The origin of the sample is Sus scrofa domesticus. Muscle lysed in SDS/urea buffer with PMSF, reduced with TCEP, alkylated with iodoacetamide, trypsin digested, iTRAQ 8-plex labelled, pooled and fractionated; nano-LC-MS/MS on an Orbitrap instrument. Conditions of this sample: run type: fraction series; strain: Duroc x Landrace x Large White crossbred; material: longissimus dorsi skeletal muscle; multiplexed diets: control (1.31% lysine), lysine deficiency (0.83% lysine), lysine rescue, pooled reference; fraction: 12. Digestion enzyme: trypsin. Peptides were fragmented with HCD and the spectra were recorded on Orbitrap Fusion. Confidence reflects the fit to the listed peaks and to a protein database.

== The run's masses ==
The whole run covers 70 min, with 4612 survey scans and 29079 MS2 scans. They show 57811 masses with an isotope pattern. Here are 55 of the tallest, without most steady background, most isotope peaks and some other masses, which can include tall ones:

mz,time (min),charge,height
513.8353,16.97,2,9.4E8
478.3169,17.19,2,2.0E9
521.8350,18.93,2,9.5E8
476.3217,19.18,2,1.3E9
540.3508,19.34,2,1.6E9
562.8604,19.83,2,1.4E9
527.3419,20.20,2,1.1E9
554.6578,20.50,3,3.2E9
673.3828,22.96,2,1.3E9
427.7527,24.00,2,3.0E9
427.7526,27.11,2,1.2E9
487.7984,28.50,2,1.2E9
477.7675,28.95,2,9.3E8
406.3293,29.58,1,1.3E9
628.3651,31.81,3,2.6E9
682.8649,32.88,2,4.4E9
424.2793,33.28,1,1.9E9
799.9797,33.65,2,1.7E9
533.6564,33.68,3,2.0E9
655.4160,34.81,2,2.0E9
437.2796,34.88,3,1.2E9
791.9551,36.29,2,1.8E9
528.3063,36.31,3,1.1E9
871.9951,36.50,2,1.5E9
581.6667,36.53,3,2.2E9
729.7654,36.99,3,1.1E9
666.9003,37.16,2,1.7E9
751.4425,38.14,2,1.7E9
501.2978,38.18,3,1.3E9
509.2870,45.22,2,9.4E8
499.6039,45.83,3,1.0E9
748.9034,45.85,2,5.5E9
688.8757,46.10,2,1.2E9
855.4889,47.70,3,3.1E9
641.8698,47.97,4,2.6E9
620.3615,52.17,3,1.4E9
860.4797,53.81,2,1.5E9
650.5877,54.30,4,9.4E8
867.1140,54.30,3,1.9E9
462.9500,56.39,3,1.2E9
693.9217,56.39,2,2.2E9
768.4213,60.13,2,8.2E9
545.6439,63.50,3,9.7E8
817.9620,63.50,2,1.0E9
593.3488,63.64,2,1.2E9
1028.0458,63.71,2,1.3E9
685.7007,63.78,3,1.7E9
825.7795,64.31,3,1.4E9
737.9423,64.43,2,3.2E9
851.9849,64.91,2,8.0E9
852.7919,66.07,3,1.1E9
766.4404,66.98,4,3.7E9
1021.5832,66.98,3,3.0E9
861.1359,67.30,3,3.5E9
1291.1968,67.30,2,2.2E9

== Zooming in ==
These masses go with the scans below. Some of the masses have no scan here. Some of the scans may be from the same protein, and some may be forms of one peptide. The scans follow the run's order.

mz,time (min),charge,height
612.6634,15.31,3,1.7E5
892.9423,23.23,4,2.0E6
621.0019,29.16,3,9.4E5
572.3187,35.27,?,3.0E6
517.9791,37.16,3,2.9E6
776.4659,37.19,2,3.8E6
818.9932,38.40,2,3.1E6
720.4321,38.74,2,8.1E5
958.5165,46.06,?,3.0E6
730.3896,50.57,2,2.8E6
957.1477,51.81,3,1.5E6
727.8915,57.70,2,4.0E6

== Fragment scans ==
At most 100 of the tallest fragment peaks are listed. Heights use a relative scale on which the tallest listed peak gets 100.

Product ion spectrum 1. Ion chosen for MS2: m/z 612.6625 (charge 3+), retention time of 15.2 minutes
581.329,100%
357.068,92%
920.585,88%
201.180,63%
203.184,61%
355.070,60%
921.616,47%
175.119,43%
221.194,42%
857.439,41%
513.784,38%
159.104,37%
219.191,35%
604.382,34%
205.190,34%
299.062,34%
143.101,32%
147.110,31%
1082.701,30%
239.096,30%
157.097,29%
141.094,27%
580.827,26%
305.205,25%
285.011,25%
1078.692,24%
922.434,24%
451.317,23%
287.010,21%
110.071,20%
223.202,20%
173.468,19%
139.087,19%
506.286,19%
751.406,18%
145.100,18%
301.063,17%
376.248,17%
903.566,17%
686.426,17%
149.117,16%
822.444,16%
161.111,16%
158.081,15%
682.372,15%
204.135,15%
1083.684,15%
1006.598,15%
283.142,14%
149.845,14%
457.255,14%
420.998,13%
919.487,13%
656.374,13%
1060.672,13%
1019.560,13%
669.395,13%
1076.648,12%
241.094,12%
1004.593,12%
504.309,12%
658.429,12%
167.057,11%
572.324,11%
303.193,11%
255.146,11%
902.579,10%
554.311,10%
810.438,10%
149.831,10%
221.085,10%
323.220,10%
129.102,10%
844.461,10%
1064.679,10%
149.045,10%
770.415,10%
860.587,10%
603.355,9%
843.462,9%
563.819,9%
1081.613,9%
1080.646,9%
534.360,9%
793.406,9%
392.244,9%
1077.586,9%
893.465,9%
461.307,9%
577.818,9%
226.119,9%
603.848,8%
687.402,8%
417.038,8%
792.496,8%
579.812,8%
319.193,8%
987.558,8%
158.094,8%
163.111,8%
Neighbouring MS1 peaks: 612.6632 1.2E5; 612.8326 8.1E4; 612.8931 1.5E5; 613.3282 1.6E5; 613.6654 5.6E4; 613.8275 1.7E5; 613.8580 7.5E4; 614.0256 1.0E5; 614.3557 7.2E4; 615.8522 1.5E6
Annotation: 158.094 is y1-NH3; 175.119 is y1; 255.146 is y2-NH3; 392.244 is b5^2+; 457.255 is y5; 461.307 is b1; 513.784 is b7^2+; 554.311 is y6; 577.818 is b8^2+; 658.429 is a4; 669.395 is b4-NH3; 682.372 is y8; 686.426 is b4; 793.406 is y9-NH3; 810.438 is y9; 822.444 is b15-H2O^2+
Proposed peptide: [iTRAQ8plex]-RGPAPQDQAGPGGAPR
Match confidence: very likely, 90%

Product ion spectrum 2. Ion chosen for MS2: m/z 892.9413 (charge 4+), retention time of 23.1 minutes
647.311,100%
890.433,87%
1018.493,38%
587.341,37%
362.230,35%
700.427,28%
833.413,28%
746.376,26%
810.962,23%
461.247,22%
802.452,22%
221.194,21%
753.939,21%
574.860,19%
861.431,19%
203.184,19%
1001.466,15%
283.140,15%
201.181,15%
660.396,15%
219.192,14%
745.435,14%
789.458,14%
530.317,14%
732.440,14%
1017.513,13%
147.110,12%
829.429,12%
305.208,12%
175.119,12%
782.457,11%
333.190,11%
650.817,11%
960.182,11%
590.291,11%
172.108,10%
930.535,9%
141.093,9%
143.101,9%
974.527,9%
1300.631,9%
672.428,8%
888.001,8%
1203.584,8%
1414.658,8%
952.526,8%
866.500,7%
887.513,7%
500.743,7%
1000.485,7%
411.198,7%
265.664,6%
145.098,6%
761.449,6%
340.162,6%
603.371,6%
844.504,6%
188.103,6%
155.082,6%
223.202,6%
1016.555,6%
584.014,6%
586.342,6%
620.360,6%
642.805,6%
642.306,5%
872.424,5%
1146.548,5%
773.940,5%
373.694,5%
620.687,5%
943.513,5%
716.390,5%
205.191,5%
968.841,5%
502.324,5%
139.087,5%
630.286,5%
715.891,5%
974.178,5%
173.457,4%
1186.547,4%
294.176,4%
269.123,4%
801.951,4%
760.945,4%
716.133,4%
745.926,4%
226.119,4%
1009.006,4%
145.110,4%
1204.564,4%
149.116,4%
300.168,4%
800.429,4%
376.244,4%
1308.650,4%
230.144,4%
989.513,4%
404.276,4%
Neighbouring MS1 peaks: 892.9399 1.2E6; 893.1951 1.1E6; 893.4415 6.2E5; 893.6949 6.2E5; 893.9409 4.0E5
Annotation: 175.119 is y1; 362.230 is b1; 715.891 is y13-H2O^2+; 716.390 is y13-NH3^2+; 800.429 is y15-NH3^2+; 872.424 is b6-H2O; 890.433 is b6; 1000.485 is b8-H2O; 1018.493 is b8; 1146.548 is b10
Proposed peptide: [iTRAQ8plex]-GPGC[Carbamidomethyl]DVGAGAGQGTSFVEAPSVC[Carbamidomethyl]SSVFLAILPR selected as M+1
Match confidence: long shot, 15%
Other contenders: [iTRAQ8plex]-GPGC[Carbamidomethyl]DVGAGAGQ[Deamidated]GTSFVEAPSVC[Carbamidomethyl]SSVFLAILPR [long shot, 15%]

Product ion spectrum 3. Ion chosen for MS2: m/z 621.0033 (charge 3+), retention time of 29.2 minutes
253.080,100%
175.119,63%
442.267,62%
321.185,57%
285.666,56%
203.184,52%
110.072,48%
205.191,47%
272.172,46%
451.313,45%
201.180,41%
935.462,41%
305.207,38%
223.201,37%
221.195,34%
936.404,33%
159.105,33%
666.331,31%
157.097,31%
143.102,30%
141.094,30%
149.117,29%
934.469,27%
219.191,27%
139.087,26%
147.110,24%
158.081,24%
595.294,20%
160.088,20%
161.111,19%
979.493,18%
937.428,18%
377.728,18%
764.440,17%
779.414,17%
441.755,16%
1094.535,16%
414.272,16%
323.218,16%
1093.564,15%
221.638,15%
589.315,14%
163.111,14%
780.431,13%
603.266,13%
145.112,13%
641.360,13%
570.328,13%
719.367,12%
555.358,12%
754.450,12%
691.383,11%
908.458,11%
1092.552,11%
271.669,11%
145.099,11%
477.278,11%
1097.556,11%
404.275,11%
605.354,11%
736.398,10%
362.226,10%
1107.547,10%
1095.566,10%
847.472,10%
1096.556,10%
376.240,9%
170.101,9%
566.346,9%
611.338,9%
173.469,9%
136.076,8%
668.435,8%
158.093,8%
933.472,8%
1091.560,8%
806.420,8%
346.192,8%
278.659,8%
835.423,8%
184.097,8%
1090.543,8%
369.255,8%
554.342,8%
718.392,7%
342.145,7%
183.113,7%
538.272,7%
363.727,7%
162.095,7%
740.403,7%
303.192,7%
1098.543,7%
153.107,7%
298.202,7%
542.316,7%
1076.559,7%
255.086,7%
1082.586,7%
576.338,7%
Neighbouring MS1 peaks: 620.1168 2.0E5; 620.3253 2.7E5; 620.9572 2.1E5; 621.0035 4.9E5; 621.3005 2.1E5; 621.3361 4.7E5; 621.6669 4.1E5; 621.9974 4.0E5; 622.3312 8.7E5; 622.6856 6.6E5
Annotation: 110.072 is H immonium; 158.093 is y1-NH3; 175.119 is y1; 221.638 is b1^2+; 272.172 is y2; 285.666 is b2^2+; 321.185 is b3^2+; 377.728 is b4^2+; 414.272 is a1; 441.755 is b5^2+; 442.267 is b1; 477.278 is b6^2+; 538.272 is y4; 570.328 is b2; 595.294 is y5; 641.360 is b3; 666.331 is y6; 754.450 is b4; 779.414 is y7; 835.423 is b13-NH3^2+; 908.458 is y8; 979.493 is y9; 1082.586 is b7; 1090.543 is y10-NH3; 1107.547 is y10
Proposed peptide: [iTRAQ8plex]-HQALQAEIAGHEPR
Match confidence: near certain, 99%

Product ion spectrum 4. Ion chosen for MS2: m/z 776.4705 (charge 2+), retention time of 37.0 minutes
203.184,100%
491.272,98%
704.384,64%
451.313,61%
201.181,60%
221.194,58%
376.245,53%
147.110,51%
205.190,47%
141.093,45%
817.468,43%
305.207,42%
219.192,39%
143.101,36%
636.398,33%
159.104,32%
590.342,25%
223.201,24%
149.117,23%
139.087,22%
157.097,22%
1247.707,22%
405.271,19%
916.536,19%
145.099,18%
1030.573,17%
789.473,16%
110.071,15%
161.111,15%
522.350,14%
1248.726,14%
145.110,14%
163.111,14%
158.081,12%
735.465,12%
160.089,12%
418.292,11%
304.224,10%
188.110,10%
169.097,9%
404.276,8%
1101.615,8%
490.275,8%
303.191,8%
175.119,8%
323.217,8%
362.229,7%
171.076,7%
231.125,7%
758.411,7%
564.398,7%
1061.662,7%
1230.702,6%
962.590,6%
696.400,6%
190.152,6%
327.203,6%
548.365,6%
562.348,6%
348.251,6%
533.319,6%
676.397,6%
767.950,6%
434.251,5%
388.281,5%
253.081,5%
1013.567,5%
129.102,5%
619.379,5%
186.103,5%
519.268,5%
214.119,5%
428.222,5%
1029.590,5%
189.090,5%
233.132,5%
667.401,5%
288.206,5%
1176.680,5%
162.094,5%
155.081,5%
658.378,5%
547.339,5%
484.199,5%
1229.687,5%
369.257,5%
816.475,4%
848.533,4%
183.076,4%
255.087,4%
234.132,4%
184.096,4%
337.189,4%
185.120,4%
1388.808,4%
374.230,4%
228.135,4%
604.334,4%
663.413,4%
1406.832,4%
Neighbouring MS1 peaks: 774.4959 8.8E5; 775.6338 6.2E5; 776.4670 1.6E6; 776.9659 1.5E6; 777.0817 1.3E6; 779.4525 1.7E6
Annotation: 327.203 is VNL internal; 348.251 is a1; 376.245 is b1; 451.313 is y1; 491.272 is b2; 522.350 is y2; 562.348 is a3; 590.342 is b3; 619.379 is y3-NH3; 636.398 is y3; 704.384 is b4; 735.465 is y4; 767.950 is prec-NH3^2+; 789.473 is a5; 817.468 is b5; 848.533 is y5; 916.536 is b6; 962.590 is y6; 1013.567 is b7-NH3; 1030.573 is b7; 1061.662 is y7; 1101.615 is b8; 1176.680 is y8
Proposed peptide: [iTRAQ8plex]-ADVNLVNAK[iTRAQ8plex]
Match confidence: near certain, 99%

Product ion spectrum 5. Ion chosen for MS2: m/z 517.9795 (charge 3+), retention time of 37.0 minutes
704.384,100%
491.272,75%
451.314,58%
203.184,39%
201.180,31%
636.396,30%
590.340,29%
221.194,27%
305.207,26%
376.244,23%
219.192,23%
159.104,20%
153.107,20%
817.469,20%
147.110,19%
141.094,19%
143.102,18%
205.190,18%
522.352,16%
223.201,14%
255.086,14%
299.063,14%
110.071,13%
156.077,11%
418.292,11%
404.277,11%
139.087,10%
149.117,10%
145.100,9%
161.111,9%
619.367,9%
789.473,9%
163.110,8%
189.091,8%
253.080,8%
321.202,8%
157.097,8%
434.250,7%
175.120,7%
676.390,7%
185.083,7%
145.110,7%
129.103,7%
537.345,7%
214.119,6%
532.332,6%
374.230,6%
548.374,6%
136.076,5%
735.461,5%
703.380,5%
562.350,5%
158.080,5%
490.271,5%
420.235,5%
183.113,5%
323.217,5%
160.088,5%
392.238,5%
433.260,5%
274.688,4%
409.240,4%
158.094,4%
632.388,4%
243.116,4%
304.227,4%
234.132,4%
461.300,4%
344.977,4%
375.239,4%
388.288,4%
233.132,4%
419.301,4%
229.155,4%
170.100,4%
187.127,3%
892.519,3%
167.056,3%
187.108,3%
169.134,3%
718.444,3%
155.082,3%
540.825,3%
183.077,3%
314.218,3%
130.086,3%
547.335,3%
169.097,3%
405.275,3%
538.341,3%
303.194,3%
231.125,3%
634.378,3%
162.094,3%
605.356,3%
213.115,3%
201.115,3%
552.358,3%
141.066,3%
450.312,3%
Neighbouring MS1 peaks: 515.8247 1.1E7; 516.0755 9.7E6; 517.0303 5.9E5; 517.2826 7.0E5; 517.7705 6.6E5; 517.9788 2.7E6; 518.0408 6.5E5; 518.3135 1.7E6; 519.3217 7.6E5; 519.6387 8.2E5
The same neutral mass as scan 4, in a different charge state and at about the same time. Shared peaks include that scan's b2, b3, b4, b5, y1, y2, y3 and y4.
Annotation: 305.207 is cleaved tag; 376.244 is b1; 451.314 is y1; 491.272 is b2; 522.352 is y2; 562.350 is a3; 590.340 is b3; 619.367 is y3-NH3; 636.396 is y3; 676.390 is a4; 704.384 is b4; 735.461 is y4; 789.473 is a5; 817.469 is b5
Proposed peptide: [iTRAQ8plex]-ADVNLVNAK[iTRAQ8plex]
Match confidence: near certain, 99%

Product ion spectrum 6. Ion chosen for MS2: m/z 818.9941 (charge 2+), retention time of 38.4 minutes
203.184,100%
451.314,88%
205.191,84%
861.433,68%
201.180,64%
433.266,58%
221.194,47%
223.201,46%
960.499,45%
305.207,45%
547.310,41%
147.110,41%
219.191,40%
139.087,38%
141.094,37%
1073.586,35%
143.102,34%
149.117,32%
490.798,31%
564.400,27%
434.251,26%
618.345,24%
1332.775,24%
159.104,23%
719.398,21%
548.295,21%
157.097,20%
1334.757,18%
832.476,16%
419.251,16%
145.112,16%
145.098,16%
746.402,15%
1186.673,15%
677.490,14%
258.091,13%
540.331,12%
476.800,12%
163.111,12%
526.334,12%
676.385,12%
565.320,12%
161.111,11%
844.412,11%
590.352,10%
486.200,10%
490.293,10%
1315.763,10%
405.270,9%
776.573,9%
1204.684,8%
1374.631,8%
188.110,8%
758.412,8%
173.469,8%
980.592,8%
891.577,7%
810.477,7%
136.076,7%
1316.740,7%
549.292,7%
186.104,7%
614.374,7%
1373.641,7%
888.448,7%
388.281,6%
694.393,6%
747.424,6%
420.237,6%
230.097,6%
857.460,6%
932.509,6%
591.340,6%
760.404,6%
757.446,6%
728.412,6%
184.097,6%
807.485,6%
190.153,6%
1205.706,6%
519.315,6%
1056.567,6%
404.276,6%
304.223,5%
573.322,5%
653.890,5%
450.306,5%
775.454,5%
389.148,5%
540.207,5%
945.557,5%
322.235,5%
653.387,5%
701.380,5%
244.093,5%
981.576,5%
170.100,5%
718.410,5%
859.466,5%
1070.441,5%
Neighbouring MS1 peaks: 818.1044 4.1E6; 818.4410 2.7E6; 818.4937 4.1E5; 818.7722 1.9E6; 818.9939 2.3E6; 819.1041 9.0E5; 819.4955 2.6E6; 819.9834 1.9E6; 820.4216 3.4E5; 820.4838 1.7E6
Annotation: 405.270 is a1; 433.266 is b1; 451.314 is y1; 519.315 is a2; 547.310 is b2; 564.400 is y2; 590.352 is a3; 618.345 is b3; 677.490 is y3; 718.410 is a4; 746.402 is b4; 810.477 is prec-NH3^2+; 844.412 is b5-NH3; 861.433 is b5; 891.577 is y5; 932.509 is a6; 960.499 is b6; 1056.567 is b7-NH3; 1073.586 is b7; 1186.673 is b8
Proposed peptide: [iTRAQ8plex]-QNAQDVLLK[iTRAQ8plex]
Match confidence: near certain, 99%

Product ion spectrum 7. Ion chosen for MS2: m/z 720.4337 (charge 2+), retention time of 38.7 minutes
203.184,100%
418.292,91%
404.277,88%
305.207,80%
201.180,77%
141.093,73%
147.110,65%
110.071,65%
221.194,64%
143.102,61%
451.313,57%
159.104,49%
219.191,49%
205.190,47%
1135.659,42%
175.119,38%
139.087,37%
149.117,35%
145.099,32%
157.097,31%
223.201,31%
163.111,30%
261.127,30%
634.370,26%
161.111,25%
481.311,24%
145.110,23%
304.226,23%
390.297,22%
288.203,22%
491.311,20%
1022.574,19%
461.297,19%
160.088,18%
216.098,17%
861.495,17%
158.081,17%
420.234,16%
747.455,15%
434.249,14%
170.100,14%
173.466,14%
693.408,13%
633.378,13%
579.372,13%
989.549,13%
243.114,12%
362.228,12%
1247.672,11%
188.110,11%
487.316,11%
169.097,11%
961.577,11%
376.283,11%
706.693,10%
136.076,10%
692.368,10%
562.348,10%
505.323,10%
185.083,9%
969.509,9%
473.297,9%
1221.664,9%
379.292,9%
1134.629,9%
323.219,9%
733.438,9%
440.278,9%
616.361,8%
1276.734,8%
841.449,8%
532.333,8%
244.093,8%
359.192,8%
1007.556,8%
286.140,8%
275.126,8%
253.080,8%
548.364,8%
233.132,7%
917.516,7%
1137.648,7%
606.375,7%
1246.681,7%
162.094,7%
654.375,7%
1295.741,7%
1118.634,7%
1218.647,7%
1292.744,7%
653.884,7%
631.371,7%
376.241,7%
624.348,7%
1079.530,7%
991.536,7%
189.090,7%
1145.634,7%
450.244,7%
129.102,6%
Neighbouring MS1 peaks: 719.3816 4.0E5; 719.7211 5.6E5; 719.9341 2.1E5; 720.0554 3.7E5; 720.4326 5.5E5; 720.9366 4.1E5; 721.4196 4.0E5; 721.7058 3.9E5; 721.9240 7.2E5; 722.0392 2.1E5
Annotation: 390.297 is a1; 418.292 is b1; 451.313 is y1; 487.316 is b2-H2O; 505.323 is b2; 562.348 is y2-NH3; 579.372 is y2; 606.375 is a3; 616.361 is b3-H2O; 634.370 is b3; 693.408 is y3; 747.455 is b4; 861.495 is b5; 917.516 is y5-H2O; 989.549 is b6; 1022.574 is y6
Proposed peptide: [iTRAQ8plex]-LSELNQK[iTRAQ8plex]
Match confidence: very likely, 95%

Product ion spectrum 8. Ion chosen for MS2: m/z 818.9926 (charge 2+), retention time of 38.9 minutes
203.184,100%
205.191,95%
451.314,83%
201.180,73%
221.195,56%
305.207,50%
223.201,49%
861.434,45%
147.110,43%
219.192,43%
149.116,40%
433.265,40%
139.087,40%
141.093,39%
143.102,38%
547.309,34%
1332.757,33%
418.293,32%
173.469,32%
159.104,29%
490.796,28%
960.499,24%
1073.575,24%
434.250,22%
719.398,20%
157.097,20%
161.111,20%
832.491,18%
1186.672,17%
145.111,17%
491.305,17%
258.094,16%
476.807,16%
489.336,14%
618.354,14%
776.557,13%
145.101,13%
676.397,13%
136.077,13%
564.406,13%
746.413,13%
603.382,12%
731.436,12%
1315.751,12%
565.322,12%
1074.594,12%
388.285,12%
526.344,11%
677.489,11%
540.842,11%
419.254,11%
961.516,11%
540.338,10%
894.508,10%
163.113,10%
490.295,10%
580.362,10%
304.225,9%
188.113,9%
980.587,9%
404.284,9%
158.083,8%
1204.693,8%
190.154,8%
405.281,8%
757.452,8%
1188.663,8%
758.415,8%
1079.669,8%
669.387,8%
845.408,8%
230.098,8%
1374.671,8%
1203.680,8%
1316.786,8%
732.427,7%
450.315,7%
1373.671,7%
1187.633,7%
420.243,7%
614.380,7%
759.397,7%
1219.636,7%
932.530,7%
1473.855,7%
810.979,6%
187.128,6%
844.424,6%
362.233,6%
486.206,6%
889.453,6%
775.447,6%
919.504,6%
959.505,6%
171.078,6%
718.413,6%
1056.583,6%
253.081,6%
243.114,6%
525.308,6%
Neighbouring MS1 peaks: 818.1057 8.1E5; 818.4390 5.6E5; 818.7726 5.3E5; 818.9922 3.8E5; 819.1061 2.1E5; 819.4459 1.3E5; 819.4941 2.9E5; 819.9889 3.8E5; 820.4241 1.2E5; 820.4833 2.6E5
The same precursor as scan 6 and at about the same time. Shared peaks include scan 6's b4, b5, b6, b7, b8, y1, y2 and y3.
Annotation: 405.281 is a1; 433.265 is b1; 451.314 is y1; 547.309 is b2; 564.406 is y2; 618.354 is b3; 677.489 is y3; 718.413 is a4; 746.413 is b4; 776.557 is y4; 844.424 is b5-NH3; 861.434 is b5; 960.499 is b6; 1056.583 is b7-NH3; 1073.575 is b7; 1186.672 is b8
Proposed peptide: [iTRAQ8plex]-QNAQDVLLK[iTRAQ8plex]
Match confidence: near certain, 99%

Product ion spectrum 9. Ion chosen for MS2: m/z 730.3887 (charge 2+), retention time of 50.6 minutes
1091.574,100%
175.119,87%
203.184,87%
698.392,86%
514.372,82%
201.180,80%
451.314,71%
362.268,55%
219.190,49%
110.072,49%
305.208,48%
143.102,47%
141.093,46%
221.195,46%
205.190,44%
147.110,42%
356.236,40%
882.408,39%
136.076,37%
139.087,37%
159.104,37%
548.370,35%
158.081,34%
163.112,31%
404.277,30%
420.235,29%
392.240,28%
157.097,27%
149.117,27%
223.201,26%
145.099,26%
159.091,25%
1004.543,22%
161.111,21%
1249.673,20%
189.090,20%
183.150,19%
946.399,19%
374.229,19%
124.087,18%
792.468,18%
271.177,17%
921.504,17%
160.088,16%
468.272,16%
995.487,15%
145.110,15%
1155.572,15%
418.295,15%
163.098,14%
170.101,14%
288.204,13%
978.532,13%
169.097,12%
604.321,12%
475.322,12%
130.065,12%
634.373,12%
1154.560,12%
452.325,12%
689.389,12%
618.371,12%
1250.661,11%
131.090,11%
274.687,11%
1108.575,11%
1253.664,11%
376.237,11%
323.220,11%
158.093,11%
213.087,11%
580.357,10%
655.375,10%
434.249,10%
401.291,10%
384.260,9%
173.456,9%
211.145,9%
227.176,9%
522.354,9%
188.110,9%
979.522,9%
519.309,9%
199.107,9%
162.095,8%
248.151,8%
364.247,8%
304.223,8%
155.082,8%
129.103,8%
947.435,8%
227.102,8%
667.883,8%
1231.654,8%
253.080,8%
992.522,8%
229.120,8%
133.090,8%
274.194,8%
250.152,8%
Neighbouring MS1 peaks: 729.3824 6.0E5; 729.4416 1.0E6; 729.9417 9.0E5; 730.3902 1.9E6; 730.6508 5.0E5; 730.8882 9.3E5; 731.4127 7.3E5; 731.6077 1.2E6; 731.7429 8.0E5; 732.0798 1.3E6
Annotation: 136.076 is Y immonium; 158.093 is y1-NH3; 175.119 is y1; 271.177 is y2-NH3; 288.204 is y2; 364.247 is a1; 384.260 is y3-NH3; 392.240 is b1; 401.291 is y3; 514.372 is y4; 604.321 is b3-CH4SO; 698.392 is prec-CH4SO^2+; 792.468 is y6; 921.504 is y7; 946.399 is b5; 1004.543 is y8-CH4SO; 1154.560 is b7-H2O; 1155.572 is b7-H2O isotope
Proposed peptide: [iTRAQ8plex]-SM[Oxidation]EYDILIR
Match confidence: near certain, 99%

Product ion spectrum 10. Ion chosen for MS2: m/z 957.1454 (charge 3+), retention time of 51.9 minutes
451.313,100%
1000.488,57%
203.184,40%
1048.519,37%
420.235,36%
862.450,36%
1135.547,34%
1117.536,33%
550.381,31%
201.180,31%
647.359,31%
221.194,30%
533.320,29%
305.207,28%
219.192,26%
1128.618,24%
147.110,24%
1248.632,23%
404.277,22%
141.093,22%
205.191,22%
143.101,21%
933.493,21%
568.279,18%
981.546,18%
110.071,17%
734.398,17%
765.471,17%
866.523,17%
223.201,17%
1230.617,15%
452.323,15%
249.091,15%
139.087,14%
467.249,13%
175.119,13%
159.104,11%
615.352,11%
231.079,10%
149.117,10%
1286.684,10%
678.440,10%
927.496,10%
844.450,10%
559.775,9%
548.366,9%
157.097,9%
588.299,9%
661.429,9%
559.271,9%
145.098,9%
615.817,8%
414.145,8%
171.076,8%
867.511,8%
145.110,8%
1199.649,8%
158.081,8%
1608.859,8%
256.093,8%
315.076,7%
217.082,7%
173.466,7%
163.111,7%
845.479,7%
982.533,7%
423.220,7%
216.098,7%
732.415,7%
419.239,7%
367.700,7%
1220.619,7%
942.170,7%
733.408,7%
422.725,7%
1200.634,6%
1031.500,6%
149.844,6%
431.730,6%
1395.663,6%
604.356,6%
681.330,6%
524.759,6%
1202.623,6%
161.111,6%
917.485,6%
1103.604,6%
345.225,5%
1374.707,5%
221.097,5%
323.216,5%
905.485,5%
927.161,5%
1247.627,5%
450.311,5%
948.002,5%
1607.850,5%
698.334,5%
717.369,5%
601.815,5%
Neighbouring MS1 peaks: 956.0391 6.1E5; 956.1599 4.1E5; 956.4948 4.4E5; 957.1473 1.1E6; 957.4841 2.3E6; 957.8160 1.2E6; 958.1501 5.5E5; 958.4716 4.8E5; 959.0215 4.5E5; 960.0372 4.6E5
Annotation: 216.098 is SQ internal; 217.082 is DT internal; 231.079 is M[Oxidation]T-H2O internal; 249.091 is M[Oxidation]T internal; 420.235 is b1; 451.313 is y1; 533.320 is b2; 550.381 is y2; 647.359 is b3; 678.440 is y3; 717.369 is b4-NH3; 734.398 is b4; 765.471 is y4; 844.450 is b5-H2O; 862.450 is b5; 866.523 is y5; 933.493 is b6; 981.546 is y6; 1031.500 is b7-NH3; 1048.519 is b7; 1117.536 is b8-H2O; 1128.618 is y7; 1135.547 is b8; 1199.649 is y8; 1230.617 is b9-H2O; 1248.632 is b9; 1286.684 is y9; 1395.663 is b10
Proposed peptide: [iTRAQ8plex]-DLNSQADSLM[Oxidation]TSSAFDTSQVK[iTRAQ8plex]
Match confidence: near certain, 99%

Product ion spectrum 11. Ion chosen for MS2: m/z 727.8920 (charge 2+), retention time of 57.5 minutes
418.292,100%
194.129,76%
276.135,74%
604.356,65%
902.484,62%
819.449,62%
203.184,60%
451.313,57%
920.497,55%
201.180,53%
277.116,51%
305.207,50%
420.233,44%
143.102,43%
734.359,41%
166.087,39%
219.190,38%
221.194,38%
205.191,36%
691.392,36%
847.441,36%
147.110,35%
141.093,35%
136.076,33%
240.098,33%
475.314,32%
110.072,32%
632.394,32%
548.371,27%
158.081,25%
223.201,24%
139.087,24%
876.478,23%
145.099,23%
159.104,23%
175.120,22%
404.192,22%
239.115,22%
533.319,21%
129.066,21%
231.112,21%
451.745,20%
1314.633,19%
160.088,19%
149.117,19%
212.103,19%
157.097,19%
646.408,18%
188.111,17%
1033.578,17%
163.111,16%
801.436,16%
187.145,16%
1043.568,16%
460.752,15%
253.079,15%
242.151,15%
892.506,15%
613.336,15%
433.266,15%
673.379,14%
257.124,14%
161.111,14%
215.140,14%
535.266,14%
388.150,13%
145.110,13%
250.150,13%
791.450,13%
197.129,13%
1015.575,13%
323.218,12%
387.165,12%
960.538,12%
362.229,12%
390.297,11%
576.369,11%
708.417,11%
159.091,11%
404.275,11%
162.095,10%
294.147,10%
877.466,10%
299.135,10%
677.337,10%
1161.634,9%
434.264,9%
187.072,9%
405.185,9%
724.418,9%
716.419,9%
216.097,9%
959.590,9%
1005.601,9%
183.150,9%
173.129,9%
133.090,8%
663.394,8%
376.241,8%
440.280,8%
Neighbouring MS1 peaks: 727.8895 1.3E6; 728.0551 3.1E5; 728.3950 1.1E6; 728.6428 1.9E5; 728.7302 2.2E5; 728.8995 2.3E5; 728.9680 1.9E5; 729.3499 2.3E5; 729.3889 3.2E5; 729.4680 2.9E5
Annotation: 166.087 is y1; 276.135 is y2-H2O; 277.116 is y2-NH3; 294.147 is y2; 390.297 is a1; 404.192 is y3-H2O; 418.292 is b1; 475.314 is b2; 576.369 is a3; 604.356 is b3; 663.394 is a4; 673.379 is b4-H2O; 691.392 is b4; 791.450 is a5; 801.436 is b5-H2O; 819.449 is b5; 892.506 is a6; 902.484 is b6-H2O; 920.497 is b6; 1015.575 is b7-H2O; 1033.578 is b7; 1161.634 is b8
Proposed peptide: [iTRAQ8plex]-LGESQTLQQF
Match confidence: near certain, 99%

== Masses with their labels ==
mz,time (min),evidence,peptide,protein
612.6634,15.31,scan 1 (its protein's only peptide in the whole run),[iTRAQ8plex]-RGPAPQDQAGPGGAPR,Cleft lip and palate transmembrane protein 1 (A0A8D0W947) (rests on one peptide)
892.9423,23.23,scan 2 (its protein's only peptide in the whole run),[iTRAQ8plex]-GPGC[Carbamidomethyl]DVGAGAGQGTSFVEAPSVC[Carbamidomethyl]SSVFLAILPR selected as M+1 (only a guess),"Cleft lip and palate transmembrane protein 1 (A0A8D0W947), if the peptide is right (rests on one peptide)"
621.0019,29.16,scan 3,[iTRAQ8plex]-HQALQAEIAGHEPR,SPTAN1
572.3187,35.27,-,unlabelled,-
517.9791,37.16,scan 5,[iTRAQ8plex]-ADVNLVNAK[iTRAQ8plex],D-3-phosphoglycerate dehydrogenase (A0A480QBN0)
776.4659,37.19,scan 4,[iTRAQ8plex]-ADVNLVNAK[iTRAQ8plex],D-3-phosphoglycerate dehydrogenase (A0A480QBN0)
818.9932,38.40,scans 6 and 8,[iTRAQ8plex]-QNAQDVLLK[iTRAQ8plex],Laminin subunit beta-1 (A0A8D1QYF3)
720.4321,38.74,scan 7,[iTRAQ8plex]-LSELNQK[iTRAQ8plex],SPTAN1
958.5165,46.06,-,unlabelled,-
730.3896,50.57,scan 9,[iTRAQ8plex]-SM[Oxidation]EYDILIR,Laminin subunit beta-1 (A0A8D1QYF3)
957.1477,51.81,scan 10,[iTRAQ8plex]-DLNSQADSLM[Oxidation]TSSAFDTSQVK[iTRAQ8plex],SPTAN1
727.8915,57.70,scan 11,[iTRAQ8plex]-LGESQTLQQF,SPTAN1

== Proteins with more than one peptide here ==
- Scans 3, 7, 10 and 11: 4 peptides of Spectrin alpha chain, non-erythrocytic 1 (SPTAN1, A0A0B8RZ36). These scans cover residues 826-839, 865-871, 1527-1536 and 1696-1716 of its 2452 residues.
- Scans 6, 8 and 9: 2 peptides of Laminin subunit beta-1 (A0A8D1QYF3). These scans cover residues 701-709 and 1571-1579 of its 1848 residues.